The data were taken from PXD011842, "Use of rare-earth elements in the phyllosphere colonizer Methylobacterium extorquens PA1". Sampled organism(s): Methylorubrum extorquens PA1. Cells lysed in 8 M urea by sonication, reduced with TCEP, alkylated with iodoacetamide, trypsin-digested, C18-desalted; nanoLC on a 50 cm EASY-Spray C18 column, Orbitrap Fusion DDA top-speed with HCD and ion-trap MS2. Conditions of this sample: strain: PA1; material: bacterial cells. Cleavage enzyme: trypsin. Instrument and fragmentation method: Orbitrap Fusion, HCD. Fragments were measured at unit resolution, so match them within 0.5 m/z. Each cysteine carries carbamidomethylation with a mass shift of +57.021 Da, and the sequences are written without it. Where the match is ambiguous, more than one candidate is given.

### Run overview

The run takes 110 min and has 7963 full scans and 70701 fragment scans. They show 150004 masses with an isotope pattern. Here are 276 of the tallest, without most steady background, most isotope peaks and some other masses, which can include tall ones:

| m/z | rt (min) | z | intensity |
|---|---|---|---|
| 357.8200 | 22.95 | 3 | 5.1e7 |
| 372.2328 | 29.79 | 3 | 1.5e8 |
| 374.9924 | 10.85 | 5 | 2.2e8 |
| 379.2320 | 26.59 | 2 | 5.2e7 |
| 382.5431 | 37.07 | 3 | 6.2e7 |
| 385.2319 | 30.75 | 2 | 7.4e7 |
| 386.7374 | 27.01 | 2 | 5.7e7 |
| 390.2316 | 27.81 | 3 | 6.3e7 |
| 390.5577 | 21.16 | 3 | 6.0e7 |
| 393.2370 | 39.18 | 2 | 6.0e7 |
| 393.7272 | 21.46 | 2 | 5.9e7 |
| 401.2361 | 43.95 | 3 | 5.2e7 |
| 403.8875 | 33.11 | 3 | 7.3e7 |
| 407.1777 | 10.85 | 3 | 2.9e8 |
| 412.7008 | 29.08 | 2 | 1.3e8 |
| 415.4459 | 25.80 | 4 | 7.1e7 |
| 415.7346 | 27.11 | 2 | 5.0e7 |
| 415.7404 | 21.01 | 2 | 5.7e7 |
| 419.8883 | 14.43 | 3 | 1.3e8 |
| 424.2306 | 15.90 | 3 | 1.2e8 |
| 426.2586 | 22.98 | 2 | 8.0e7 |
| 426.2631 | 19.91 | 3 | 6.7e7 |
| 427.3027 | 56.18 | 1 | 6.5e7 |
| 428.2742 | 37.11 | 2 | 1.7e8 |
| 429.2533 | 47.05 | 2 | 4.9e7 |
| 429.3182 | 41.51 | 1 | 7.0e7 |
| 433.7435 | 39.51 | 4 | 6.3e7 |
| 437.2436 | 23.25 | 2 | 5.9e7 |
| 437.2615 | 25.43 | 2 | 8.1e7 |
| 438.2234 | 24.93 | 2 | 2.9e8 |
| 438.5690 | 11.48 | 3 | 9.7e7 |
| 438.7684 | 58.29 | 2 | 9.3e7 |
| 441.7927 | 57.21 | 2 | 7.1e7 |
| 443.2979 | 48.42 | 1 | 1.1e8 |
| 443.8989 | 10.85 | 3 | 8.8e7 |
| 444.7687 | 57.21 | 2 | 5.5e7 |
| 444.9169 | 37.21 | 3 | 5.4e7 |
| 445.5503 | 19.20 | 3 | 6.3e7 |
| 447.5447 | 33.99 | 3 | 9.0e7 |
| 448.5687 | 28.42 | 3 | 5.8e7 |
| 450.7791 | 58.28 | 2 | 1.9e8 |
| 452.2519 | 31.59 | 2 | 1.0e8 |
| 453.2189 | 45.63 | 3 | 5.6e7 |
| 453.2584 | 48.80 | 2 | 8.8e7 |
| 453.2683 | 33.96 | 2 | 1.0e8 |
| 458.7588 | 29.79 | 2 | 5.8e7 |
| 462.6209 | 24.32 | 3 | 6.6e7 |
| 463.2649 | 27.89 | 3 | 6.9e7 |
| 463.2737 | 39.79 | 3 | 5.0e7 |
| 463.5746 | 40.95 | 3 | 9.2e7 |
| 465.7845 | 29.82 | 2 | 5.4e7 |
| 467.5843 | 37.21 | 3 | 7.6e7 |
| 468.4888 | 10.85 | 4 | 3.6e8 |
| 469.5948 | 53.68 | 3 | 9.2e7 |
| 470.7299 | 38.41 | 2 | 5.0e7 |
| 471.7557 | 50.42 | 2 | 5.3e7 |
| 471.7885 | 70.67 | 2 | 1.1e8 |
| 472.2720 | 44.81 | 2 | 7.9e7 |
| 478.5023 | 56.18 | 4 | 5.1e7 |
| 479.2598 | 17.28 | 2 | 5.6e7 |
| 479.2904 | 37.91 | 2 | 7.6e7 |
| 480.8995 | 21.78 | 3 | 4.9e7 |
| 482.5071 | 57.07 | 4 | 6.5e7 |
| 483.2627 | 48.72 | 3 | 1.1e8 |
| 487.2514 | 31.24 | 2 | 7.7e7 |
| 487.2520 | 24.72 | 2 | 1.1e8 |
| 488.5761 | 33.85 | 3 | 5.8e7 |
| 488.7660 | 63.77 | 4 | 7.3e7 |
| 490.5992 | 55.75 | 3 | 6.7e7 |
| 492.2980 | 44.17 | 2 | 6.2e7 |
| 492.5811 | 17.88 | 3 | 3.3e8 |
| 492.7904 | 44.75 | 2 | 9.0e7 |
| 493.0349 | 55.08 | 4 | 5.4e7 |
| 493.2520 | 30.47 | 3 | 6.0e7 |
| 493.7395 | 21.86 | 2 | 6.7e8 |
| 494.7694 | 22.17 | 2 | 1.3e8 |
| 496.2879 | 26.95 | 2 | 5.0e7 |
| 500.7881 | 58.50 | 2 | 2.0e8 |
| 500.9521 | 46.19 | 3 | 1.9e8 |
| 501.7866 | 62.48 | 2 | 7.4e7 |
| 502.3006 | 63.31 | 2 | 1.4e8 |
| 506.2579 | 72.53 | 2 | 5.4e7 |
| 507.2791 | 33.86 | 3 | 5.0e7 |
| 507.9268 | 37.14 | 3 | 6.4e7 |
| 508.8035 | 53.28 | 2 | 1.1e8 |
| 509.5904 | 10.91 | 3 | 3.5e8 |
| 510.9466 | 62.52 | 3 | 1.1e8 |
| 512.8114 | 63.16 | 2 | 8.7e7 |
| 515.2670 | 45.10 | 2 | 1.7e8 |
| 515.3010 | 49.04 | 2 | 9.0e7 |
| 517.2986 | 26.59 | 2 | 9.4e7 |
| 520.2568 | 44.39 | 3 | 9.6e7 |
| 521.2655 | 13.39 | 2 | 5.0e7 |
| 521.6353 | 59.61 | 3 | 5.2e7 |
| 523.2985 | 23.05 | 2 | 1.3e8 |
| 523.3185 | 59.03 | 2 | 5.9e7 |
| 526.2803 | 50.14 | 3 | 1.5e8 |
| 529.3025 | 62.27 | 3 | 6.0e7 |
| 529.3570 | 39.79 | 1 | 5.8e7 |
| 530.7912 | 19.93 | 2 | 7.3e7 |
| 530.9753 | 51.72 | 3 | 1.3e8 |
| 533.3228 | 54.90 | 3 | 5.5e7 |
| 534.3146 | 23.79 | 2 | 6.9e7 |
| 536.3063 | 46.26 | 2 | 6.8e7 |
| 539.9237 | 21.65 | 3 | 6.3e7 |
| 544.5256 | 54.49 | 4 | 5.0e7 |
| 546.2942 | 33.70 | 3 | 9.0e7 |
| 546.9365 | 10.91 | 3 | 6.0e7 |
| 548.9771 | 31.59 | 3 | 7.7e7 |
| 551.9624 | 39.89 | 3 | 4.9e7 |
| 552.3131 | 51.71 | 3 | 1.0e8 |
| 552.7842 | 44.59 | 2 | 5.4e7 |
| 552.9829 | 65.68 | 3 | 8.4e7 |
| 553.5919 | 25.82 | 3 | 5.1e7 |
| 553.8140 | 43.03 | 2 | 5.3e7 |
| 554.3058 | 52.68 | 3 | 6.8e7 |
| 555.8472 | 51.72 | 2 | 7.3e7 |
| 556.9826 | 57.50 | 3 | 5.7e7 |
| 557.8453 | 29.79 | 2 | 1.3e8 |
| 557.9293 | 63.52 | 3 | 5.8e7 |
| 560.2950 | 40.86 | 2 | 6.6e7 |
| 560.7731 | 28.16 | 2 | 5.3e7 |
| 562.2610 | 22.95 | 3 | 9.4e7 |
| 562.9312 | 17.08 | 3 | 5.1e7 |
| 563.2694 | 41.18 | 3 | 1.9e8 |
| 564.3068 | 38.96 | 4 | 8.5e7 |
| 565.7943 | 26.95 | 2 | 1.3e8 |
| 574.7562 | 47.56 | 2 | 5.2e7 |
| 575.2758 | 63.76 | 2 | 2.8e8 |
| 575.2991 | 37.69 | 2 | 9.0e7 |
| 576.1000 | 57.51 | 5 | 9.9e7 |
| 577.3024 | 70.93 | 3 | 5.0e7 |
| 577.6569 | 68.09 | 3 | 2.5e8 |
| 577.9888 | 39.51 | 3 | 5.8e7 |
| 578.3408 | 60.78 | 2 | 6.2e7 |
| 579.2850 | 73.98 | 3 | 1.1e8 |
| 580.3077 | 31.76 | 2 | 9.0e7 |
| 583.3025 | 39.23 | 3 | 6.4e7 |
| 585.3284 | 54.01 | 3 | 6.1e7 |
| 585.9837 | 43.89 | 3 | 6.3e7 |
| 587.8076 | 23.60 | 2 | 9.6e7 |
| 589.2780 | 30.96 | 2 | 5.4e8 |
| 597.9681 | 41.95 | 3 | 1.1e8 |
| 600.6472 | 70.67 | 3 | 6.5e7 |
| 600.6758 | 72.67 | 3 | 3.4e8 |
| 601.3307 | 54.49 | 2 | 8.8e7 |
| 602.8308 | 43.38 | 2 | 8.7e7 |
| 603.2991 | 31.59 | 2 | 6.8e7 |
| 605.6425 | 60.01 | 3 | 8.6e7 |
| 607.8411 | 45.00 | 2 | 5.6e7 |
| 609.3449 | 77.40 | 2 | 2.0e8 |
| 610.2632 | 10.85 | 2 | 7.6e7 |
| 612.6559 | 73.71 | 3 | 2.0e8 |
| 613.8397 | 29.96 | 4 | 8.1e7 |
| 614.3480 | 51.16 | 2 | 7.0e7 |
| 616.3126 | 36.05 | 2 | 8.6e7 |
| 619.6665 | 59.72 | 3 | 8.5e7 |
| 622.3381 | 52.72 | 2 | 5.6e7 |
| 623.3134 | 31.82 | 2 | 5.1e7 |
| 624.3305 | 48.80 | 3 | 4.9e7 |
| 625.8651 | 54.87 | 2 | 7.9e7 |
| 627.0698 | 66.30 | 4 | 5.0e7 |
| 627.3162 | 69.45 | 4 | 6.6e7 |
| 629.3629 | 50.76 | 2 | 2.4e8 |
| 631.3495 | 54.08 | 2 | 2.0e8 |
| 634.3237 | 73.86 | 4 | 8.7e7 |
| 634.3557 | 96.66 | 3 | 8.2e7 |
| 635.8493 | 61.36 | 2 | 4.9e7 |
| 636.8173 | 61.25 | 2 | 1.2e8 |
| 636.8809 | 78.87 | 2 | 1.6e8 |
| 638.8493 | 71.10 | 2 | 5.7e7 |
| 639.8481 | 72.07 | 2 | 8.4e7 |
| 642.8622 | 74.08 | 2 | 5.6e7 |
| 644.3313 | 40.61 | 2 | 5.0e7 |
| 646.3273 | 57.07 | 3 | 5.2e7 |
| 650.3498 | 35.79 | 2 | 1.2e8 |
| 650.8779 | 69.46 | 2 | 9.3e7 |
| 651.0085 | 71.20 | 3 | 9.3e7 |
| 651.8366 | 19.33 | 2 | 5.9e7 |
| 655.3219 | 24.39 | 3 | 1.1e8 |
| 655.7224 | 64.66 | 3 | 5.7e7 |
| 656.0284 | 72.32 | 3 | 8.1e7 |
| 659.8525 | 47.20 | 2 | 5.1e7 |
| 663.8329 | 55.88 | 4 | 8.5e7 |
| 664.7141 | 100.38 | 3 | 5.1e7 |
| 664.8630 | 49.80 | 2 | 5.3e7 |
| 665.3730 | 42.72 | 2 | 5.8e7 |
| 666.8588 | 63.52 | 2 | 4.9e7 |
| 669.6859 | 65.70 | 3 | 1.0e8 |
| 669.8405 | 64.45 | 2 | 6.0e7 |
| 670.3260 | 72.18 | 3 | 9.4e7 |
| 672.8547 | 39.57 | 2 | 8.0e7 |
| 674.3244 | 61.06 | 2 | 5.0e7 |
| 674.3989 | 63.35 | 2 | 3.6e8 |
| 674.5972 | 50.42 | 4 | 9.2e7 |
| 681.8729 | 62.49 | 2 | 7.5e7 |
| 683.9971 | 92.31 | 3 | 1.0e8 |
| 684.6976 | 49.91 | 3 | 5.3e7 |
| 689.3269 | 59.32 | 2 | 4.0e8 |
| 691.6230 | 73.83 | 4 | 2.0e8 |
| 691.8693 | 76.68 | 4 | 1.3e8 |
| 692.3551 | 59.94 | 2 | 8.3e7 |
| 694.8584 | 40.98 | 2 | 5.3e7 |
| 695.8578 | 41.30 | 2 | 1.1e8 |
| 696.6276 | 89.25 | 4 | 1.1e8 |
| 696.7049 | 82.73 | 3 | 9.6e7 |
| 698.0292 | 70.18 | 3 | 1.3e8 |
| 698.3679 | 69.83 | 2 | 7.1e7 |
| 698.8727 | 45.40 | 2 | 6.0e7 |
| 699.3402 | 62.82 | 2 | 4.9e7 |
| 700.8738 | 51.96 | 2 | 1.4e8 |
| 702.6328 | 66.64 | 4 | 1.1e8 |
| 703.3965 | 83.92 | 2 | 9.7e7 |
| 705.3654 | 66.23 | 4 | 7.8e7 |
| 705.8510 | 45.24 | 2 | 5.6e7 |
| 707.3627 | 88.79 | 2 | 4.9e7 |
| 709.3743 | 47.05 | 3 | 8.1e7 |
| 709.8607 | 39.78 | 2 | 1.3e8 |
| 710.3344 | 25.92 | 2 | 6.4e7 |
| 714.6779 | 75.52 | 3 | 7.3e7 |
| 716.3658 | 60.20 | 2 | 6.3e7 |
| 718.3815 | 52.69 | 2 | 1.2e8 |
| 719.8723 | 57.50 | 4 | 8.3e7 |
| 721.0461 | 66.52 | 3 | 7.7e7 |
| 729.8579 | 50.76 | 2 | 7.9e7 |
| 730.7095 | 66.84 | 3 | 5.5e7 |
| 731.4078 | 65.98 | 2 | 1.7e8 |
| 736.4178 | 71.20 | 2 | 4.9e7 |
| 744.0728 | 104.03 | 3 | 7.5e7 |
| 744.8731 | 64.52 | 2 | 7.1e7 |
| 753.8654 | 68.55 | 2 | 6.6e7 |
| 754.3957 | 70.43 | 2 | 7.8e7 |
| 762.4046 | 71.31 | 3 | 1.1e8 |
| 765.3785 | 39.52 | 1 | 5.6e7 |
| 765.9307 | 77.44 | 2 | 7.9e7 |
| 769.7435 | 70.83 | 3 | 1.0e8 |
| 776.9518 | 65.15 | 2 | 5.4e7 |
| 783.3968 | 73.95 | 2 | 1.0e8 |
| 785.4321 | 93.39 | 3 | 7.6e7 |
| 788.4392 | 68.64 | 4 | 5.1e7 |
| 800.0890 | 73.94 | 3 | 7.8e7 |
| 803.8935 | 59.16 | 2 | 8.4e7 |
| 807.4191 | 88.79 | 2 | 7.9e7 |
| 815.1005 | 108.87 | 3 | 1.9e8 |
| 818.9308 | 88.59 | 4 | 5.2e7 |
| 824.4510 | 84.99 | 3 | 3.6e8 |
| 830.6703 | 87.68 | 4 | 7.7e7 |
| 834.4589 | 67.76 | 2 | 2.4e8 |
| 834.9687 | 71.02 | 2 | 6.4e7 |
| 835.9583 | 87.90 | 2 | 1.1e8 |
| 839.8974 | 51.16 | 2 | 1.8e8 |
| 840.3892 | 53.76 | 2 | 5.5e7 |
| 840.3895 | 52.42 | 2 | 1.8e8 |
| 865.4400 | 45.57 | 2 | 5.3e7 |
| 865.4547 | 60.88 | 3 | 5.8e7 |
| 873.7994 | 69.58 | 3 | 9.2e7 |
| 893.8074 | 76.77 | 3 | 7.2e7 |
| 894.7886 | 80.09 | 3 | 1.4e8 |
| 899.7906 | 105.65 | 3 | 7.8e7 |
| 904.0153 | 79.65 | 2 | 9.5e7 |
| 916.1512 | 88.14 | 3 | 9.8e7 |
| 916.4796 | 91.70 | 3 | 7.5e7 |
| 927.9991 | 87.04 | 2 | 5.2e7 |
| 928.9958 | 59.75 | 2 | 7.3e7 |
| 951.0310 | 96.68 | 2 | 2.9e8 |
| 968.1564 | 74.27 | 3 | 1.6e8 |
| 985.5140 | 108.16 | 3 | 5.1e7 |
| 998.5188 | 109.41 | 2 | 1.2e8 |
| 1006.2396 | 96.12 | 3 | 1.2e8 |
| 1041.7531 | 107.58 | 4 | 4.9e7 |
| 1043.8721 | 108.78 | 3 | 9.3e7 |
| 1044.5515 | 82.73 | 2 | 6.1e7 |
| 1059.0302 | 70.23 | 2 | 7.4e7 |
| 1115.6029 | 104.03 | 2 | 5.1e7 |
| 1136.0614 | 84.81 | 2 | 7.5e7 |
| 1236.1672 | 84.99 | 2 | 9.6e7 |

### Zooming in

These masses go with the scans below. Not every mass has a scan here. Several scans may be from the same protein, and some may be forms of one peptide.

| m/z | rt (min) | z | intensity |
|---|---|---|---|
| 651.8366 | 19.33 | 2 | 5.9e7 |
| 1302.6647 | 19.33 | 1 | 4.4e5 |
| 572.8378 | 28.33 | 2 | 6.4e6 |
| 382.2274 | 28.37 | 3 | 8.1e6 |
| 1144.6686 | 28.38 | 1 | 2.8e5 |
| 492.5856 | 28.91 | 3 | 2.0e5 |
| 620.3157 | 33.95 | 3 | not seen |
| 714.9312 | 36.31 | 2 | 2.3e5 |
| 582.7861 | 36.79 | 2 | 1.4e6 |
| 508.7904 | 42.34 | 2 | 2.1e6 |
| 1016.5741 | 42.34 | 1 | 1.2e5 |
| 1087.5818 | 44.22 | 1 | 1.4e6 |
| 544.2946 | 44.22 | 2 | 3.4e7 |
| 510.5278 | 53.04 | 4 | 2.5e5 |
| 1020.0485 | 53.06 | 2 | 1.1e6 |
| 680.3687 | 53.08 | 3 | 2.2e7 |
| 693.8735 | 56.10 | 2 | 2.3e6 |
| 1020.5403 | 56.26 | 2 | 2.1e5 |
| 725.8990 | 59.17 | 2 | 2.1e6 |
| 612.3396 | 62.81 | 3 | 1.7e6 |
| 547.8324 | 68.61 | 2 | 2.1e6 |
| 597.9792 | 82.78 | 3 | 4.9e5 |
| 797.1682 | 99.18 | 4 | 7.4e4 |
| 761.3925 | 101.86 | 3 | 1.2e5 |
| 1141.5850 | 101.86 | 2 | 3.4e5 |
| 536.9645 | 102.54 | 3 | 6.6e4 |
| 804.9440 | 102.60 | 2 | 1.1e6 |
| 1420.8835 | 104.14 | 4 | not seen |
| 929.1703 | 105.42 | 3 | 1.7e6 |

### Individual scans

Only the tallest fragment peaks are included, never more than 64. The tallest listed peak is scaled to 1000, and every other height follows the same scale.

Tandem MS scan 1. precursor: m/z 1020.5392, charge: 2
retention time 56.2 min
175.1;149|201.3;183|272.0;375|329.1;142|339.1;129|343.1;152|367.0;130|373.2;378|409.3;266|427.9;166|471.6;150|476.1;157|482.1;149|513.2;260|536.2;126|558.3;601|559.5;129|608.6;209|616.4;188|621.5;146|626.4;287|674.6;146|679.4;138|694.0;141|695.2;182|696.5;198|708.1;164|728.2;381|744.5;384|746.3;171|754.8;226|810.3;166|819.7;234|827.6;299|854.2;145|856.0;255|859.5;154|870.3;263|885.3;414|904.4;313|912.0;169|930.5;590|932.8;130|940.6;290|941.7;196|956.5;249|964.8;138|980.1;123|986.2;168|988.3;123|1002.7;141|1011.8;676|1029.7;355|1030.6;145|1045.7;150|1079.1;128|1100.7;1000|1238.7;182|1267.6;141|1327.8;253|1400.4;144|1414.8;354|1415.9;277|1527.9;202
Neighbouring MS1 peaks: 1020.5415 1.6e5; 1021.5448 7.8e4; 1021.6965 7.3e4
Assigned peaks:
  175.1 y1
  201.3 b2
  272.0 b3
  373.2 y3
  513.2 b5
  558.3 y5
  608.6 b6-H2O
  626.4 b6
  695.2 b7-H2O
  696.5 b7-NH3
  708.1 y14²⁺
  744.5 y7
  810.3 b8-NH3
  827.6 b8
  859.5 y8
  885.3 y17²⁺
  930.5 y9
  940.6 b9
  941.7 b9+i
  1011.8 precursor-H2O²⁺
  1029.7 y10
  1030.6 y10+i
  1100.7 y11
  1327.8 y13
  1414.8 y14
  1415.9 y14+i
  1527.9 y15
First choice: EAAIQLSNIAVADAN(deam)GKPTR, probability 98%
Source protein: Large ribosomal subunit protein uL24 (rplX, A9W4S9, Methylorubrum extorquens)

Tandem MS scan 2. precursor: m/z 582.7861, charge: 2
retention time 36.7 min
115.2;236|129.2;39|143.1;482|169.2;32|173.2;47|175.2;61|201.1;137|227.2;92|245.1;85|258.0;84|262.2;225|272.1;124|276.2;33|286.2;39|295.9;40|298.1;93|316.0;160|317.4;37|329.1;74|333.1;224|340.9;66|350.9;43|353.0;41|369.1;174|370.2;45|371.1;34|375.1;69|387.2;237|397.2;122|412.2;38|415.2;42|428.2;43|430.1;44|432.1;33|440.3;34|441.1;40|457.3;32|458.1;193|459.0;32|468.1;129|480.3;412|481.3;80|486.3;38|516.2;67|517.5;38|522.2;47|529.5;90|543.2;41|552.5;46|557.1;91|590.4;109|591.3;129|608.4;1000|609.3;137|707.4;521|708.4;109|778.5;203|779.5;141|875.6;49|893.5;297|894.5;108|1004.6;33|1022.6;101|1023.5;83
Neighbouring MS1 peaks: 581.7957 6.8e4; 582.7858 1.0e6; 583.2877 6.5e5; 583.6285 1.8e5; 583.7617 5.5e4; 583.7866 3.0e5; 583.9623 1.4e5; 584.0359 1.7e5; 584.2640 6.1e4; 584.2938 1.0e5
Assigned peaks:
  115.2 a2
  143.1 b2
  175.2 y1
  245.1 y2-NH3
  262.2 y2
  272.1 b3
  333.1 y3
  369.1 b4-H2O
  387.2 b4
  440.3 b5-H2O
  458.1 b5
  459.0 b5+i
  480.3 y4
  481.3 y4+i
  590.4 y5-H2O
  591.3 y5-NH3
  608.4 y5
  609.3 y5+i
  707.4 y6
  708.4 y6+i
  778.5 y7
  893.5 y8
  894.5 y8+i
  1004.6 y9-H2O
  1022.6 y9
  1023.5 y9+i
First choice: AAEDAVQFASR, probability 99%
Source protein: Anthranilate synthase component 1 (trpE, A0AAX3WET3, Methylorubrum extorquens)

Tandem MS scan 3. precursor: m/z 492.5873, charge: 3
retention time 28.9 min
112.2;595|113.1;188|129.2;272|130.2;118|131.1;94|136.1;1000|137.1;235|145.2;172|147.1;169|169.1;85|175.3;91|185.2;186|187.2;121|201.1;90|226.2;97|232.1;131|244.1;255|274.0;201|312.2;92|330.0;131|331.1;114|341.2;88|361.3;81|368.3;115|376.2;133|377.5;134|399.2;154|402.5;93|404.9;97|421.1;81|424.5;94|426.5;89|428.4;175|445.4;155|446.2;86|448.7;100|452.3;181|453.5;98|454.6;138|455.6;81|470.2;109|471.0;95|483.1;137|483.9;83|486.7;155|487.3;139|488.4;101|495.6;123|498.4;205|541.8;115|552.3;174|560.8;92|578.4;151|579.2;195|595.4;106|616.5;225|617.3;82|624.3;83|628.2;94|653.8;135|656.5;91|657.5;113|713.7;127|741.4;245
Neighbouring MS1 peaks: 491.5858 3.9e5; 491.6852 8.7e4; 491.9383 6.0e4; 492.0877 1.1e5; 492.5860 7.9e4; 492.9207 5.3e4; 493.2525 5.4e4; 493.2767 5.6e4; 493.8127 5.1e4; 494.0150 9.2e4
Assigned peaks:
  145.2 b2
  147.1 y1
  616.5 y5
  617.3 y5+i
First choice: SGEVIQVM(ox)PKEDK, probability 95%
Source protein: Large ribosomal subunit protein uL24 (rplX, A9W4S9, Methylorubrum extorquens)

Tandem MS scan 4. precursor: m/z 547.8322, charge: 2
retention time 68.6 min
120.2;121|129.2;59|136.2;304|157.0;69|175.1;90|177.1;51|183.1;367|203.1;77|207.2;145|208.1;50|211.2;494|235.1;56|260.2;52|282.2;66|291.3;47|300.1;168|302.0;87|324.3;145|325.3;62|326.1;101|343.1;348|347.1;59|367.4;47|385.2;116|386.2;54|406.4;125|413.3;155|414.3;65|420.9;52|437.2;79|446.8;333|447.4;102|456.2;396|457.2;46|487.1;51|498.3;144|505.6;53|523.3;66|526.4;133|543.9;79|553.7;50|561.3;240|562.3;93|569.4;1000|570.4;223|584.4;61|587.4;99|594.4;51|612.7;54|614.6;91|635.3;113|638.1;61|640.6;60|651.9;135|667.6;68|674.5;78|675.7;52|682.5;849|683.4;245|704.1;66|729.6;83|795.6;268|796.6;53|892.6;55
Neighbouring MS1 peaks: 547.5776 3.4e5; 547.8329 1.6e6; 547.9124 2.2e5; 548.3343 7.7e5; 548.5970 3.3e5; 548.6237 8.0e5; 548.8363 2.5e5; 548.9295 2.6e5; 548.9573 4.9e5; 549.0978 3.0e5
Assigned peaks:
  175.1 y1 or a2
  203.1 b2
  282.2 b3-H2O
  300.1 b3
  326.1 y3-NH3
  343.1 y3
  385.2 a4
  413.3 b4
  446.8 y8²⁺
  456.2 y4
  457.2 y4+i
  498.3 a5
  526.4 b5
  569.4 y5
  570.4 y5+i
  682.5 y6
  683.4 y6+i
  795.6 y7
  796.6 y7+i
First choice: SDPLILIPAR, probability 99%
Source protein: 3-deoxy-manno-octulosonate cytidylyltransferase (kdsB, A9VZK8, Methylorubrum extorquens)

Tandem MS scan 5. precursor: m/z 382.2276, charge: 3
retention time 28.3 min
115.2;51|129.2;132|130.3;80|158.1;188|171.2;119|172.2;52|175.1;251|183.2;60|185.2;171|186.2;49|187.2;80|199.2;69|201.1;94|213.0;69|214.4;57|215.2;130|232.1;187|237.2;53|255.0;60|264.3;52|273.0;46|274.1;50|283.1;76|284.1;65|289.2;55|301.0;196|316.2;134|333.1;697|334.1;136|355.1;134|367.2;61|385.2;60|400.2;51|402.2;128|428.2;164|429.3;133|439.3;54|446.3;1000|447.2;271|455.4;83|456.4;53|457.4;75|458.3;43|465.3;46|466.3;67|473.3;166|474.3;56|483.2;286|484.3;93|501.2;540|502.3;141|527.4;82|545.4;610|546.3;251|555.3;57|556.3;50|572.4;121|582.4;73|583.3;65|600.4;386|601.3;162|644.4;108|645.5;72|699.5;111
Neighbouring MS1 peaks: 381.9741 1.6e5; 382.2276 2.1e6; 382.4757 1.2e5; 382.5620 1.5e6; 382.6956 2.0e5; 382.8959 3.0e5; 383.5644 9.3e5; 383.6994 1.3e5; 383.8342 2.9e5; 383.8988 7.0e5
Assigned peaks:
  158.1 a2 or y1-NH3
  175.1 y1
  215.2 y2-NH3
  232.1 y2
  301.0 b3 or b6²⁺
  316.2 y3-NH3
  333.1 y3
  385.2 b4-NH3
  402.2 b4
  428.2 y4-H2O
  446.3 y4
  447.2 y4+i
  457.4 b9²⁺
  483.2 b5-H2O
  484.3 b5-H2O+i
  501.2 b5
  502.3 b5+i
  545.4 y5
  546.3 y5+i
  600.4 b6
  601.3 b6+i
  644.4 y6
  699.5 b7
First choice: KGDTVVVLTGR, probability 99%
Source protein: Large ribosomal subunit protein uL24 (rplX, A9W4S9, Methylorubrum extorquens)

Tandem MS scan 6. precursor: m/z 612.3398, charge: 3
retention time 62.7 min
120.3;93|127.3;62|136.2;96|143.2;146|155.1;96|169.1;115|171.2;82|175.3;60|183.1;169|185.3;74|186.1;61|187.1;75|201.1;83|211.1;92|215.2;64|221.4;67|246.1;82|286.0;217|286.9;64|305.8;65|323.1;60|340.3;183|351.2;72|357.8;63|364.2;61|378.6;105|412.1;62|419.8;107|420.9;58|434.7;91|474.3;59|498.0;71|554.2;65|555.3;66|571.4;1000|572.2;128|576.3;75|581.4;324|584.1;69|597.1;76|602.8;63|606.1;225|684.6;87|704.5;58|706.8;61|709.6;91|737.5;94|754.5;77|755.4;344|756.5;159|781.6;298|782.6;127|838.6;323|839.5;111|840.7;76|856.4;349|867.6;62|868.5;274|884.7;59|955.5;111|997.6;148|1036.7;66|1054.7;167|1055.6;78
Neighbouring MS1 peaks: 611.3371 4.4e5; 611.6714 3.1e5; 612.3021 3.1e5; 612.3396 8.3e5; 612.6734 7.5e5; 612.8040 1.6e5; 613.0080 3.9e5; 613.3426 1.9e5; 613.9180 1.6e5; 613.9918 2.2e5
Assigned peaks:
  175.3 y1
  246.1 y2
  378.6 b7²⁺
  419.8 y8²⁺
  434.7 b8²⁺
  474.3 y4
  555.3 b5
  571.4 y5
  572.2 y5+i
  737.5 b7-H2O
  755.4 b7
  756.5 b7+i
  781.6 y7
  782.6 y7+i
  838.6 y8
  839.5 y8+i
  868.5 b8
  997.6 b9
  1036.7 b10-H2O
  1054.7 b10
  1055.6 b10+i
First choice: LDRVAEALEGPLPVEAR, probability 99%
Source protein: Anthranilate synthase component 1 (trpE, A0AAX3WET3, Methylorubrum extorquens)

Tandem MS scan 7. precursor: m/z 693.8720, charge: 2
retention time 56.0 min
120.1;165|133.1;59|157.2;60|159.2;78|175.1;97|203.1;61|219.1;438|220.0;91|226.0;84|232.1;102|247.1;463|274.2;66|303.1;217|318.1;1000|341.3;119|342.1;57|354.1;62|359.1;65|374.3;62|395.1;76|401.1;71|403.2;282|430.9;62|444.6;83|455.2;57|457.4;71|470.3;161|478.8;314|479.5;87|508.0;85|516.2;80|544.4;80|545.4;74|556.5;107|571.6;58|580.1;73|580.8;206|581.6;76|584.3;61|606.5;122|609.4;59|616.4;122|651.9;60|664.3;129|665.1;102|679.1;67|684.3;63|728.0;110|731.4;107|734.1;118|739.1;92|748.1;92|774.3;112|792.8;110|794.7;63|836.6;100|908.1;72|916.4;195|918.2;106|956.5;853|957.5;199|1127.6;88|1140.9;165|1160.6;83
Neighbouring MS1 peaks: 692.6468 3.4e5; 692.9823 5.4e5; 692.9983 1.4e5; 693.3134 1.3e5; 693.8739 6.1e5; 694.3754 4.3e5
Assigned peaks:
  157.2 y1-H2O
  175.1 y1
  219.1 a2
  247.1 b2
  303.1 y2
  318.1 b3
  403.2 a4
  478.8 y8²⁺
  731.4 y6
  956.5 y8
  957.5 y8+i
  1140.9 y10
First choice: FVALPQGELEQR, probability 99%
Source protein: 3-deoxy-manno-octulosonate cytidylyltransferase (kdsB, A9VZK8, Methylorubrum extorquens)

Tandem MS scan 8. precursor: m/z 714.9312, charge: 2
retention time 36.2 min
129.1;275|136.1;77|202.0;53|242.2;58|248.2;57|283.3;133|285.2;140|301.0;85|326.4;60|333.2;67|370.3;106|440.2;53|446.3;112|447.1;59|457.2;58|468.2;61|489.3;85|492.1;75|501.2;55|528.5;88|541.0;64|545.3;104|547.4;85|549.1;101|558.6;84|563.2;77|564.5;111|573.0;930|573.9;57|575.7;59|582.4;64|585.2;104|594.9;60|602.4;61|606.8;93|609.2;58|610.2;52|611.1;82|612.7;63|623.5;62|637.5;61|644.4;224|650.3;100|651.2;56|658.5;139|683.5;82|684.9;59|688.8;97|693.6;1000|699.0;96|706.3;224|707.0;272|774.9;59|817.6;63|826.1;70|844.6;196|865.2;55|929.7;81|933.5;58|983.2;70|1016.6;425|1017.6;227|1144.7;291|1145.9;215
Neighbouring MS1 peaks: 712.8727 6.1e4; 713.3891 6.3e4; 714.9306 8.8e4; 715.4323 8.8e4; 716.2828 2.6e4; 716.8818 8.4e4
Compared with scan 5, this peptide measures about 284.19 Da heavier. Shared peaks include that scan's y3, y4, y5 and y6.
Assigned peaks:
  285.2 b2
  333.2 y3
  446.3 y4
  545.3 y5
  549.1 b10²⁺
  573.0 y11²⁺
  585.2 b5
  644.4 y6
  658.5 y12²⁺ or a6
  706.3 precursor-H2O²⁺
  844.6 y8
  1016.6 y10
  1017.6 y10+i
  1144.7 y11
  1145.9 y11+i
First choice: IK(carb)KGDTVVVLTGR, probability 55% / (carb)-IKKGDTVVVLTGR, probability 30%
Source protein: Large ribosomal subunit protein uL24 (rplX, A9W4S9, Methylorubrum extorquens)

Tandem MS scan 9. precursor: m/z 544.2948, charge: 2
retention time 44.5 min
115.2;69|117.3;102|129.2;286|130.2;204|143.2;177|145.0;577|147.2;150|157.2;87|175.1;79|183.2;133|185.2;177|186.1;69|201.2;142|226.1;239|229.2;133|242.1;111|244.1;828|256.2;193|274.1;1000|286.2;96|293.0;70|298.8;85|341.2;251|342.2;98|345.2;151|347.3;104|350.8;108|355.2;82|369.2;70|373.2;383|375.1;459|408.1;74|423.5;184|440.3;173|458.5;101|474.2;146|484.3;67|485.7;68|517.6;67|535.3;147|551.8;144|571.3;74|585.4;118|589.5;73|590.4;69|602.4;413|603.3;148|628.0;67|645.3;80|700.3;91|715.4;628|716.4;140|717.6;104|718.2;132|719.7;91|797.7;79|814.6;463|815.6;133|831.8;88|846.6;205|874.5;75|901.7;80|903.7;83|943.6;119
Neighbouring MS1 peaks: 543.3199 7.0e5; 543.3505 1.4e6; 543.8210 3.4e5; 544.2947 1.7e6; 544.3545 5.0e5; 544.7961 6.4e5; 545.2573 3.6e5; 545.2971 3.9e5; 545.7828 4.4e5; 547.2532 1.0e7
Assigned peaks:
  145.0 b2
  147.2 y1
  226.1 y2-H2O
  244.1 y2
  274.1 b3
  345.2 a4
  355.2 b4-H2O
  373.2 b4
  375.1 y3
  474.2 y4
  535.3 precursor-H2O²⁺
  602.4 y5
  603.3 y5+i
  715.4 y6
  716.4 y6+i
  814.6 y7
  815.6 y7+i
  943.6 y8
First choice: SGEVIQVMPK, probability 99%
Source protein: Large ribosomal subunit protein uL24 (rplX, A9W4S9, Methylorubrum extorquens)

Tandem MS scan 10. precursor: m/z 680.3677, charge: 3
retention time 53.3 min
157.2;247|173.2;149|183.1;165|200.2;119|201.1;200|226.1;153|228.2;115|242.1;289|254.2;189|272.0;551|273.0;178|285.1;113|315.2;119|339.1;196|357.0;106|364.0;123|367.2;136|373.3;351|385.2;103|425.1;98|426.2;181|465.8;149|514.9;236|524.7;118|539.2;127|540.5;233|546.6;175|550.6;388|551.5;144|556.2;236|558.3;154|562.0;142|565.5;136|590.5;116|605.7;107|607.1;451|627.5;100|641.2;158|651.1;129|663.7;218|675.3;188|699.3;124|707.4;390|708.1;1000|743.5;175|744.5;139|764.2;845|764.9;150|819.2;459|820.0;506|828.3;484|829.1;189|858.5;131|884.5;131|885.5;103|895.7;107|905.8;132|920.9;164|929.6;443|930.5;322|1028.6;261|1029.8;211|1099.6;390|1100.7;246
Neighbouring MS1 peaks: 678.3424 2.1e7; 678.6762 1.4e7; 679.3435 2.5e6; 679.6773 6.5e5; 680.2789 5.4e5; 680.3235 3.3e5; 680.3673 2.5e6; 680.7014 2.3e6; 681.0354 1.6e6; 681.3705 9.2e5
Relative to scan 1, this peptide measures about 0.98 Da lighter. The peaks in common include scan 1's b2, b3, y3 and y5.
Assigned peaks:
  173.2 a2
  183.1 b2-H2O
  201.1 b2
  254.2 b3-H2O
  272.0 b3
  367.2 b4-H2O or y11³⁺
  373.3 y3
  385.2 b4
  514.9 y10²⁺
  550.6 y11²⁺
  556.2 b11²⁺
  558.3 y5
  607.1 y12²⁺
  707.4 y14²⁺
  743.5 y7
  764.2 y15²⁺
  819.2 y16-H2O²⁺
  828.3 y16²⁺
  858.5 y8
  884.5 y17²⁺
  929.6 y9
  930.5 y9+i
  1028.6 y10
  1029.8 y10+i
  1099.6 y11
  1100.7 y11+i
First choice: EAAIQLSNIAVADANGKPTR, probability 99%
Source protein: Large ribosomal subunit protein uL24 (rplX, A9W4S9, Methylorubrum extorquens)

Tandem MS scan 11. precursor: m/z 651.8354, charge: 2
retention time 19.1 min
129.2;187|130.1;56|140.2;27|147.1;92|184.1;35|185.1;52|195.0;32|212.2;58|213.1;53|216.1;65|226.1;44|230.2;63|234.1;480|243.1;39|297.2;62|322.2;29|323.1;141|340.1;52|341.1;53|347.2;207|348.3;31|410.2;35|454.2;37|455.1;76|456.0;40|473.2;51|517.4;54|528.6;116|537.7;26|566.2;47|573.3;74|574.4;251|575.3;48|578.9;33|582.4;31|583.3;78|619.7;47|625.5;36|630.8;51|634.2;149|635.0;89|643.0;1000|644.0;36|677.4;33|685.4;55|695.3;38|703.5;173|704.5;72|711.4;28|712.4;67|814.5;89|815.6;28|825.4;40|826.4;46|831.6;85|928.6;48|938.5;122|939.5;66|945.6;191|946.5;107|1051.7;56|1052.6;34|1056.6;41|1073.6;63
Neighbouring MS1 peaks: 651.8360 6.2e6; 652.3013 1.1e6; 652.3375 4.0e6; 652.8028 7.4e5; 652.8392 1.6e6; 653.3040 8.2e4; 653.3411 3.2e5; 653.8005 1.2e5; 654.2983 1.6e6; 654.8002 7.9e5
Assigned peaks:
  129.2 y1-H2O
  147.1 y1
  212.2 b2-H2O
  216.1 y2-H2O
  230.2 b2
  234.1 y2
  340.1 b3-H2O
  341.1 b3-NH3
  347.2 y3
  454.2 b4-H2O
  455.1 b4-NH3
  517.4 y5
  574.4 y6
  575.3 y6+i
  582.4 b5-H2O
  583.3 b5-NH3
  643.0 precursor-H2O²⁺
  685.4 y7-H2O
  703.5 y7
  704.5 y7+i
  711.4 b6-H2O
  712.4 b6-NH3
  825.4 b8-H2O
  826.4 b8-NH3
  831.6 y8
  938.5 b9-H2O
  945.6 y9
  946.5 y9+i
  1056.6 y10-NH3
  1073.6 y10
First choice: QTQNQEGGIISK, probability 99%
Source protein: Large ribosomal subunit protein uL24 (rplX, A9W4S9, Methylorubrum extorquens)

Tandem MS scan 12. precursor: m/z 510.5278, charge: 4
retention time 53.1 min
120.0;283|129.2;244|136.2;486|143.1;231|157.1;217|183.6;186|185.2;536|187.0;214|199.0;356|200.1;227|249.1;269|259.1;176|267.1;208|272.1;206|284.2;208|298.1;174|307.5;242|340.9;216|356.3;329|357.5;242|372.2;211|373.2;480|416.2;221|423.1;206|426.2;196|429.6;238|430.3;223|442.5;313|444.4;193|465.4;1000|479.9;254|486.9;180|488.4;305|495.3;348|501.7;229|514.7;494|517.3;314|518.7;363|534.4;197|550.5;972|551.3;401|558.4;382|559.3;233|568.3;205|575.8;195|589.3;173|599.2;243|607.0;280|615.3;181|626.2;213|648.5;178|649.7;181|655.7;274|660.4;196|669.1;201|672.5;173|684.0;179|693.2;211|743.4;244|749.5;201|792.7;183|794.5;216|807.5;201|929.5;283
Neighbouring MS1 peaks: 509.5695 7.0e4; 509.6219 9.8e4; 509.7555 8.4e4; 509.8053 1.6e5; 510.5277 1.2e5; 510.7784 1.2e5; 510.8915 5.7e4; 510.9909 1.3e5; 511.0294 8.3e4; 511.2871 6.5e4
Same neutral mass as scan 10, at another charge and at about the same time. Shared peaks include that scan's b3, y3, y5, y7, y9, y10²⁺, y11²⁺ and y12²⁺.
Assigned peaks:
  157.1 y1-H2O
  259.1 y2-NH3
  272.1 b3
  373.2 y3
  465.4 y9²⁺
  495.3 b5-H2O
  514.7 y10²⁺
  550.5 y11²⁺
  558.4 y5
  607.0 y12²⁺
  626.2 b6
  672.5 y6
  743.4 y7
  929.5 y9
First choice: EAAIQLSNIAVADANGKPTR, probability 99%
Source protein: Large ribosomal subunit protein uL24 (rplX, A9W4S9, Methylorubrum extorquens)

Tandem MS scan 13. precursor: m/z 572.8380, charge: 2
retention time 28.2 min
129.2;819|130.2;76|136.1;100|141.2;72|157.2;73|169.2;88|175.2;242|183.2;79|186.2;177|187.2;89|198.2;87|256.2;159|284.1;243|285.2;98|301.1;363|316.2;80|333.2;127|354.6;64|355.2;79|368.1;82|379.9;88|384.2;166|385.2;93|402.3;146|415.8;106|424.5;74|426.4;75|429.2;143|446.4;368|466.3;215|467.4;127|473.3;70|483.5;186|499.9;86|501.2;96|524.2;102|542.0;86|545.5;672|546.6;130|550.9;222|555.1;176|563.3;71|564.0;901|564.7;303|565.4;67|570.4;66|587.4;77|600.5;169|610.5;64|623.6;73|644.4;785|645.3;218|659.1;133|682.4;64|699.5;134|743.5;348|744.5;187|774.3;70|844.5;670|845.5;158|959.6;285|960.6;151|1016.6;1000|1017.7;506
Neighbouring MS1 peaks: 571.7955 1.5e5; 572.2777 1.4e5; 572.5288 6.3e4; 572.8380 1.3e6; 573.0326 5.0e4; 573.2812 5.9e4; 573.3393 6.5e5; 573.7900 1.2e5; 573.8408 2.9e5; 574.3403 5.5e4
The same neutral mass as scan 5, in a different charge state and at about the same time. Recurring here: that scan's b5, b6, b7, y1, y3, y4, y5 and y6.
Assigned peaks:
  157.2 y1-H2O
  169.2 b2-NH3
  175.2 y1
  186.2 b2
  284.1 b3-NH3
  301.1 b3
  316.2 y3-NH3
  333.2 y3
  384.2 b4-H2O
  402.3 b4
  429.2 y4-NH3
  446.4 y4
  473.3 a5
  501.2 b5
  545.5 y5
  546.6 y5+i
  564.0 precursor-H2O²⁺
  600.5 b6
  644.4 y6
  645.3 y6+i
  682.4 b7-NH3
  699.5 b7
  743.5 y7
  744.5 y7+i
  844.5 y8
  845.5 y8+i
  959.6 y9
  960.6 y9+i
  1016.6 y10
  1017.7 y10+i
First choice: KGDTVVVLTGR, probability 99%
Source protein: Large ribosomal subunit protein uL24 (rplX, A9W4S9, Methylorubrum extorquens)

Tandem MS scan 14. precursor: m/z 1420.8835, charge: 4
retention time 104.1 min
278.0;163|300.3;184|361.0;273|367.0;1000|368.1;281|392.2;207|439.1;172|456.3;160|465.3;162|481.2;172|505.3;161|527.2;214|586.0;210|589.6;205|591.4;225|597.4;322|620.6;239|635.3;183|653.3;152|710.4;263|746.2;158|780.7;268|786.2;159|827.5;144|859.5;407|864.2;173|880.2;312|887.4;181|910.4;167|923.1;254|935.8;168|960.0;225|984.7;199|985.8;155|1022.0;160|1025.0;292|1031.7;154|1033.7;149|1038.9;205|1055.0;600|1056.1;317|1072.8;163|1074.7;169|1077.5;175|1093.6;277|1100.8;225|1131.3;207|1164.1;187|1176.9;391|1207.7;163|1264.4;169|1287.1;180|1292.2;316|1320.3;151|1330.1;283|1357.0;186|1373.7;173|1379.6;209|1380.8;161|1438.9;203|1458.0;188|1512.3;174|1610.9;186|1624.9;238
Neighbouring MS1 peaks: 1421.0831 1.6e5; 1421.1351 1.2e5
Assigned peaks: nothing assigned
First choice: unassigned

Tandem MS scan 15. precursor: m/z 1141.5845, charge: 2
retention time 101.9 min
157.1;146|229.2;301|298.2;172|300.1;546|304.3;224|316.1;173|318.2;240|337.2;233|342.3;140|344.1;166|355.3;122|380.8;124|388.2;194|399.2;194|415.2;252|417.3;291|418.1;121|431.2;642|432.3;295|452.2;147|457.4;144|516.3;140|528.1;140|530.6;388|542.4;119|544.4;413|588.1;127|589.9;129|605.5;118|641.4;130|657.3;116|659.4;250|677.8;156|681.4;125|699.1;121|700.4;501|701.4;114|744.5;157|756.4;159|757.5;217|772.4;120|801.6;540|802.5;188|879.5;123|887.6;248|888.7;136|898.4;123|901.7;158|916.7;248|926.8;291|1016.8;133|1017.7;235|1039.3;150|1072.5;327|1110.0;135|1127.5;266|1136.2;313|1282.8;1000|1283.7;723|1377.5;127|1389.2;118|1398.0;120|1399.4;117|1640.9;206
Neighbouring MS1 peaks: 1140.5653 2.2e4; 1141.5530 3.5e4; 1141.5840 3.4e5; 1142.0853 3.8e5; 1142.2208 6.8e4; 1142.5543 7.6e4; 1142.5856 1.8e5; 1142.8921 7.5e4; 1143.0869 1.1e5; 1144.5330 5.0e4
Assigned peaks:
  157.1 y1-H2O
  229.2 b2
  300.1 b3
  304.3 y2
  417.3 y3
  431.2 b4
  516.3 a5
  544.4 b5
  700.4 y6
  701.4 y6+i
  744.5 a7
  772.4 b7
  801.6 y7
  802.5 y7+i
  887.6 b8
  888.7 b8+i
  916.7 y8
  926.8 y17²⁺
  1072.5 y10
  1282.8 y12
  1283.7 y12+i
First choice: IDAMIVEDLPLGVDTPADLER, probability 99%
Source protein: 3-deoxy-manno-octulosonate cytidylyltransferase (kdsB, A9VZK8, Methylorubrum extorquens)

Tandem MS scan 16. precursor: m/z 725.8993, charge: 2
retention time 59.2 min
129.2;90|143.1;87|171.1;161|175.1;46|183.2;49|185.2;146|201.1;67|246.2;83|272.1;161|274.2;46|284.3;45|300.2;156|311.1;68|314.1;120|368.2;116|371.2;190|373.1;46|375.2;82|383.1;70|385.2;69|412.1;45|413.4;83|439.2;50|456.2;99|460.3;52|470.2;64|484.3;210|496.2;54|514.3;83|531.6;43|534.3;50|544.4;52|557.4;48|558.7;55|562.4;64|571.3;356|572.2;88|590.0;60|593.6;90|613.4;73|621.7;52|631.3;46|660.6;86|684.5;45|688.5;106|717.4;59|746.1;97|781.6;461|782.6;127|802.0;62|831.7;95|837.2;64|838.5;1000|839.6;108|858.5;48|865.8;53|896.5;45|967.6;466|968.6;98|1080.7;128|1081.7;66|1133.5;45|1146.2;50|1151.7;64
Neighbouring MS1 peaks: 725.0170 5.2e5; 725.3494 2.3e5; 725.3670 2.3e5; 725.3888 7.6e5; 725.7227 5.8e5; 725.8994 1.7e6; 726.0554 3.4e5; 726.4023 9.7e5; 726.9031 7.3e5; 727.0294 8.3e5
Compared with scan 6, this peptide measures about 384.21 Da lighter. Shared peaks include that scan's y1, y2, y5, y7 and y8. Shifted by that mass: scan 6's b5 to 171.1 (b2 here), b7 to 371.2 (b4 here), b8 to 484.3 (b5 here), b9 to 613.4 (b6 here).
Assigned peaks:
  143.1 a2
  171.1 b2
  175.1 y1
  246.2 y2
  272.1 a3
  300.2 b3
  371.2 b4
  375.2 y3
  456.2 y4-H2O or a5
  484.3 b5
  571.3 y5
  572.2 y5+i
  613.4 b6
  684.5 y6
  781.6 y7
  782.6 y7+i
  838.5 y8
  839.6 y8+i
  967.6 y9
  968.6 y9+i
  1080.7 y10
  1081.7 y10+i
  1151.7 y11
First choice: VAEALEGPLPVEAR, probability 99%
Source protein: Anthranilate synthase component 1 (trpE, A0AAX3WET3, Methylorubrum extorquens)

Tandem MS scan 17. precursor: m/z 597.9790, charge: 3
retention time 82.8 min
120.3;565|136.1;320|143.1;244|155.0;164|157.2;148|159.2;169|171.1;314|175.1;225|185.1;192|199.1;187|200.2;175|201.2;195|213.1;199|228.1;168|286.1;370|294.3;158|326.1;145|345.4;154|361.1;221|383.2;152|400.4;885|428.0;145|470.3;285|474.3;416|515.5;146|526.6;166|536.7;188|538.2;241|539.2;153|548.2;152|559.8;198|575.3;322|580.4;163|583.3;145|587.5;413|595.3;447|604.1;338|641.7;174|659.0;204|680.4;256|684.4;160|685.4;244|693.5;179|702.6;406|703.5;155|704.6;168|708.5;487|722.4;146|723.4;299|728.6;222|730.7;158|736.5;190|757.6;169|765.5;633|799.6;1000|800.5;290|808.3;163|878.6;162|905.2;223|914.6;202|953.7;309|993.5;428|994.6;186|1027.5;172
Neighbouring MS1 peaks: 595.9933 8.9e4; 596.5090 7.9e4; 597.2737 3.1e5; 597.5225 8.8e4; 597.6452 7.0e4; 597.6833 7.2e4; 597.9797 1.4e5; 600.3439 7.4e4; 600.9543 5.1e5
Assigned peaks:
  136.1 imm. Y
  157.2 y1-H2O
  159.2 imm. W
  175.1 y1
  294.3 y4²⁺
  383.2 b7²⁺
  400.4 y6²⁺
  474.3 y3
  587.5 y4
  595.3 b5
  680.4 a6
  685.4 y5-NH3
  702.6 y5
  703.5 y5+i
  708.5 y12²⁺ or b6
  765.5 b7
  799.6 y6
  800.5 y6+i
  878.6 b8
  914.6 y7
  993.5 b9
  994.6 b9+i
  1027.5 y8
First choice: GRYSMIGLDPDLIWR, probability 99%
Source protein: Anthranilate synthase component 1 (trpE, A0AAX3WET3, Methylorubrum extorquens)

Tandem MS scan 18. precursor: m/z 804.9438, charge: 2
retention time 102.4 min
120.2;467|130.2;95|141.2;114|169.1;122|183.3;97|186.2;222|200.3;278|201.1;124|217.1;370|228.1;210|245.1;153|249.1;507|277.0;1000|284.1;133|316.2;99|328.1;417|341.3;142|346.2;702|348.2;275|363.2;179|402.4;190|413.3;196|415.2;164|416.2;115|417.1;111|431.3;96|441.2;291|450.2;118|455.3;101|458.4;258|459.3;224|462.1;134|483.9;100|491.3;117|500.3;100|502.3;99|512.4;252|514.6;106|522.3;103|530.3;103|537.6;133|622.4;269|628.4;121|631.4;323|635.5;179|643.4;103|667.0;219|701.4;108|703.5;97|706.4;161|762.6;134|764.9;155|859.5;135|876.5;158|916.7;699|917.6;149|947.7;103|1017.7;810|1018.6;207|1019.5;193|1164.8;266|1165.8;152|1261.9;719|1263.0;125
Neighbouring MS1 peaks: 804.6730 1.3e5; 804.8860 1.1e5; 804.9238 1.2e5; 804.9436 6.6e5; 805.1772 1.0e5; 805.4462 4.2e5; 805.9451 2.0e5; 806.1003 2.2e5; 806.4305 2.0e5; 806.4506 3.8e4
Assigned peaks:
  249.1 a2
  348.2 b3
  402.4 y7²⁺
  522.3 y4
  631.4 y11²⁺
  635.5 y5
  667.0 y12²⁺
  706.4 y6
  916.7 y8
  917.6 y8+i
  1017.7 y9
  1018.6 y9+i
  1164.8 y10
  1165.8 y10+i
  1261.9 y11
  1263.0 y11+i
First choice: FEAPFTLPALALYR, probability 99%
Source protein: Anthranilate synthase component 1 (trpE, A0AAX3WET3, Methylorubrum extorquens)

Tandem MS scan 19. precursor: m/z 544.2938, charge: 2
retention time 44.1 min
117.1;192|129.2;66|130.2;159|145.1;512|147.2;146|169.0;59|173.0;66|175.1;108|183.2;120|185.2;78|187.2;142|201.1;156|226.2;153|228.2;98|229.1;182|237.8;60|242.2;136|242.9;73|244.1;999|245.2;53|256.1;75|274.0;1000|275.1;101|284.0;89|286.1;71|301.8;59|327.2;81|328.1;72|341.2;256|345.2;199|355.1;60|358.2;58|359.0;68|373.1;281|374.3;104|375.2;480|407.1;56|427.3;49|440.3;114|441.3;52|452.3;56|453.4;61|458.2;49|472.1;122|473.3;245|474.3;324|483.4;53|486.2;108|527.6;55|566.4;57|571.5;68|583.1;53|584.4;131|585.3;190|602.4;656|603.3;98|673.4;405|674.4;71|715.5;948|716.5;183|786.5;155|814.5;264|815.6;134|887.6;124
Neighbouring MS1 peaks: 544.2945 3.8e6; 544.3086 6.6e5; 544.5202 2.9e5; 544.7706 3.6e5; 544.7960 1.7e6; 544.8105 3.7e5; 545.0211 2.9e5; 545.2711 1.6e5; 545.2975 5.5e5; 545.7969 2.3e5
Same precursor as scan 9 and at about the same time. The peaks in common include that scan's b4, y1, y2, y3, y4, y5, y6 and y7.
Assigned peaks:
  117.1 a2
  129.2 y1-H2O
  145.1 b2
  147.2 y1
  226.2 y2-H2O
  244.1 y2
  256.1 b3-H2O
  274.0 b3
  301.8 y5²⁺
  345.2 a4
  355.1 b4-H2O
  373.1 b4
  375.2 y3
  474.3 y4
  486.2 b5
  585.3 y5-NH3
  602.4 y5
  603.3 y5+i
  715.5 y6
  716.5 y6+i
  814.5 y7
  815.6 y7+i
First choice: SGEVIQVMPK, probability 99%
Source protein: Large ribosomal subunit protein uL24 (rplX, A9W4S9, Methylorubrum extorquens)

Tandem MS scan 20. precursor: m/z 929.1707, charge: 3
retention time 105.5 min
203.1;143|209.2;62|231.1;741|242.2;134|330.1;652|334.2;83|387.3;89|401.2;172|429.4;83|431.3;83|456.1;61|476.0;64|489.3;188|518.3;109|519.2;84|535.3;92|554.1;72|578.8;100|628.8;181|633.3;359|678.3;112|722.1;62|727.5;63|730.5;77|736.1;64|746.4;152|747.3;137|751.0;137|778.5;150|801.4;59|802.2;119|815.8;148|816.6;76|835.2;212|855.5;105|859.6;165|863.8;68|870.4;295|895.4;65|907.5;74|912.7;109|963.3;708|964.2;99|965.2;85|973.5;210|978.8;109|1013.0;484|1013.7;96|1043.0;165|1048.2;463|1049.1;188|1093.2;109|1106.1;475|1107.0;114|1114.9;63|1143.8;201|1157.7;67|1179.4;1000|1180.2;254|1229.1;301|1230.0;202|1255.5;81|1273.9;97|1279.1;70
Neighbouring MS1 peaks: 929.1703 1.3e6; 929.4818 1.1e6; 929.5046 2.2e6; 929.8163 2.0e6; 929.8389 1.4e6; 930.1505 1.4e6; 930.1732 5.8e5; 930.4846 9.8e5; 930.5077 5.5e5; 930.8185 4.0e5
Assigned peaks:
  203.1 a2
  231.1 b2
  330.1 b3
  401.2 a4
  429.4 b4
  489.3 y5
  678.3 y13²⁺
  727.5 y14²⁺
  802.2 y8
  816.6 b16²⁺
  870.4 y17²⁺
  963.3 y19²⁺
  1013.0 y20²⁺
  1048.2 y21²⁺
  1179.4 y23²⁺
  1229.1 y24²⁺
  1255.5 y12
First choice: VMVVFDAVADALTVVTPVRPTDGVSAR, probability 90%
Source protein: Anthranilate synthase component 1 (trpE, A0AAX3WET3, Methylorubrum extorquens)

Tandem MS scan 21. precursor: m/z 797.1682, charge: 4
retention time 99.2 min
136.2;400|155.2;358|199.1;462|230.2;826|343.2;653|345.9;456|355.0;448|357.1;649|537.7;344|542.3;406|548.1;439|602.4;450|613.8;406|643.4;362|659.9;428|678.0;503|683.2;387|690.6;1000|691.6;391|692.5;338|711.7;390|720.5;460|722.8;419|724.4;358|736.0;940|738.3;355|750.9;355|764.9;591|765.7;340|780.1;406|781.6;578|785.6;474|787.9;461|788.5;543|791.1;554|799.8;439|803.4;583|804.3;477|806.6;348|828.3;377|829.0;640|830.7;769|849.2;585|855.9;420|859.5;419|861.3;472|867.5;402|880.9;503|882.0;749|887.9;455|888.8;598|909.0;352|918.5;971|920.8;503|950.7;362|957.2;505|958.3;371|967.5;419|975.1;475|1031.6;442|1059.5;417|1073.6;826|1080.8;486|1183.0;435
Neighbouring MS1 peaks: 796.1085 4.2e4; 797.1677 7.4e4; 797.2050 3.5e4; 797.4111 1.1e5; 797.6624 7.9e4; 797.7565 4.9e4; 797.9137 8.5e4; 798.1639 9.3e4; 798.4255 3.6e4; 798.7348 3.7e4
Assigned peaks: nothing assigned
First choice: not identified

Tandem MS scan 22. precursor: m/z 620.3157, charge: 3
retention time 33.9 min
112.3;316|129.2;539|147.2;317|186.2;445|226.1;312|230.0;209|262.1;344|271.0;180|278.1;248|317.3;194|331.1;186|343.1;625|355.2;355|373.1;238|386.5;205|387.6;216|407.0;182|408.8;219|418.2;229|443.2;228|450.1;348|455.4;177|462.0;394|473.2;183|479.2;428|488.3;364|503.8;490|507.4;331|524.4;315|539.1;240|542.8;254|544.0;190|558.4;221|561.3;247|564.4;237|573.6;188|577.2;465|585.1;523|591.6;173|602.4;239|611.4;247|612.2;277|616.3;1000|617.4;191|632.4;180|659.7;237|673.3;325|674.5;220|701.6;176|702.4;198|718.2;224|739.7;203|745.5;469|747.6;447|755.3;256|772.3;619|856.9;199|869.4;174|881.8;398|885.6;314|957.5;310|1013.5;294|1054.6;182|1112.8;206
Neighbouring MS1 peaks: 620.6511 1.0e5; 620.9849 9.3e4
Assigned peaks:
  147.2 y1
  226.1 b3-H2O
  262.1 y2
  443.2 b9²⁺
  507.4 b10²⁺
  558.4 y15³⁺
  616.3 y5
  617.4 y5+i
  673.3 b7
  747.6 y6
  772.3 b8
  856.9 b16²⁺
  885.6 b9
  1013.5 b10
First choice: DAGRSGEVIQVMPKEDK, probability 99%
Source protein: Large ribosomal subunit protein uL24 (rplX, A9W4S9, Methylorubrum extorquens)

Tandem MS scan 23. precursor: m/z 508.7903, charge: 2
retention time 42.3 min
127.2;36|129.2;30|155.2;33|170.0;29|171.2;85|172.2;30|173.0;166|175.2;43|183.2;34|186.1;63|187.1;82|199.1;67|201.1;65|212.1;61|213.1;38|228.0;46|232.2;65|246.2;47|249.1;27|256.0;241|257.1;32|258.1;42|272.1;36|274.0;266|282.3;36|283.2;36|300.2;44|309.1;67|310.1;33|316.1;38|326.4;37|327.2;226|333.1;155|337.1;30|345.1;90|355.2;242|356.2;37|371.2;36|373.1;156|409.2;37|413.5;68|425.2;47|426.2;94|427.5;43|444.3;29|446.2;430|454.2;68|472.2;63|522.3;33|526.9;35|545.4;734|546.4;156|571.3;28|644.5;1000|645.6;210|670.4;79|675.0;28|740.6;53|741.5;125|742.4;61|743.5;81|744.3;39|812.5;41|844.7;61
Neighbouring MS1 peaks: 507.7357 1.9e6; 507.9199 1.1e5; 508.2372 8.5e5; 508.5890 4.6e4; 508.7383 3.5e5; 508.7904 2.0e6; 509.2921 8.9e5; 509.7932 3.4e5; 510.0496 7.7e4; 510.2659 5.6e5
Against scan 5, this peptide measures about 128.09 Da lighter. Shared peaks include that scan's y1, y2, y3, y4, y5 and y6. Shifted by that mass: that scan's b4 to 274.0 (b3 here), b5 to 373.1 (b4 here), b6 to 472.2 (b5 here), b7 to 571.3 (b6 here).
Assigned peaks:
  173.0 b2
  175.2 y1
  232.2 y2
  256.0 b3-H2O
  274.0 b3
  316.1 y3-NH3
  333.1 y3
  345.1 a4
  355.2 b4-H2O
  373.1 b4
  446.2 y4
  454.2 b5-H2O
  472.2 b5
  545.4 y5
  546.4 y5+i
  571.3 b6
  644.5 y6
  645.6 y6+i
  743.5 y7
  744.3 y7+i
First choice: GDTVVVLTGR, probability 99%
Source protein: Large ribosomal subunit protein uL24 (rplX, A9W4S9, Methylorubrum extorquens)

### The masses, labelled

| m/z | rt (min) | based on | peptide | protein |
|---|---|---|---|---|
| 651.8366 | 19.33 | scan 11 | QTQNQEGGIISK | rplX |
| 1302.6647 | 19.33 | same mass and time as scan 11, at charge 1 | QTQNQEGGIISK | rplX |
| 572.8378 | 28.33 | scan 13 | KGDTVVVLTGR | rplX |
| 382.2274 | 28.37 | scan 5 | KGDTVVVLTGR | rplX |
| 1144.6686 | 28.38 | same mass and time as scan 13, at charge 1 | KGDTVVVLTGR | rplX |
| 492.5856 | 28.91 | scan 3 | SGEVIQVM(ox)PKEDK | rplX |
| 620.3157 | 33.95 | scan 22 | DAGRSGEVIQVMPKEDK | rplX |
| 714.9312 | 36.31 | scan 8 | IK(carb)KGDTVVVLTGR (site uncertain) | rplX |
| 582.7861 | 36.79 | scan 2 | AAEDAVQFASR | trpE |
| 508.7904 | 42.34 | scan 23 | GDTVVVLTGR | rplX |
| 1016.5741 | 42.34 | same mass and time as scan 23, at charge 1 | GDTVVVLTGR | rplX |
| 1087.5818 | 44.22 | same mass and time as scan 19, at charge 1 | SGEVIQVMPK | rplX |
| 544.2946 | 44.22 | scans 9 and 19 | SGEVIQVMPK | rplX |
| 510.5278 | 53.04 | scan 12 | EAAIQLSNIAVADANGKPTR | rplX |
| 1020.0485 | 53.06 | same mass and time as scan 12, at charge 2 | EAAIQLSNIAVADANGKPTR | rplX |
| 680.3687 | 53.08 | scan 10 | EAAIQLSNIAVADANGKPTR | rplX |
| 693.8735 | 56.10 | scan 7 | FVALPQGELEQR | kdsB |
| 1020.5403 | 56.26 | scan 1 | EAAIQLSNIAVADAN(deam)GKPTR | rplX |
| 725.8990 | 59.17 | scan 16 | VAEALEGPLPVEAR | trpE |
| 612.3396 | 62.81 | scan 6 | LDRVAEALEGPLPVEAR | trpE |
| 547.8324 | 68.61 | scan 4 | SDPLILIPAR | kdsB |
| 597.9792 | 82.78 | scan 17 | GRYSMIGLDPDLIWR | trpE |
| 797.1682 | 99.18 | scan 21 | not assigned | - |
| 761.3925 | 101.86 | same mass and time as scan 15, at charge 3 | IDAMIVEDLPLGVDTPADLER | kdsB |
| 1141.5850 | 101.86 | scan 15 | IDAMIVEDLPLGVDTPADLER | kdsB |
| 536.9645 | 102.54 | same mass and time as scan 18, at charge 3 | FEAPFTLPALALYR | trpE |
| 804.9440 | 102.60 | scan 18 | FEAPFTLPALALYR | trpE |
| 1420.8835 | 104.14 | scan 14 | not assigned | - |
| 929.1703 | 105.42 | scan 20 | VMVVFDAVADALTVVTPVRPTDGVSAR | trpE |

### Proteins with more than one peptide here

- Scans 1, 3, 5, 8, 9, 10, 11, 12, 13, 19, 22 and 23: 8 peptides of Large ribosomal subunit protein uL24 (rplX, A9W4S9, Methylorubrum extorquens). These scans cover residues 5-34 and 49-80 of its 104 residues.
- Scans 2, 6, 16, 17, 18 and 20: 6 peptides of Anthranilate synthase component 1 (trpE, A0AAX3WET3, Methylorubrum extorquens). These scans cover residues 60-74, 162-188, 198-214, 259-272 and 491-501 of its 506 residues.
- Scans 4, 7 and 15: 3 peptides of 3-deoxy-manno-octulosonate cytidylyltransferase (kdsB, A9VZK8, Methylorubrum extorquens). These scans cover residues 2-11, 190-201 and 216-236 of its 247 residues.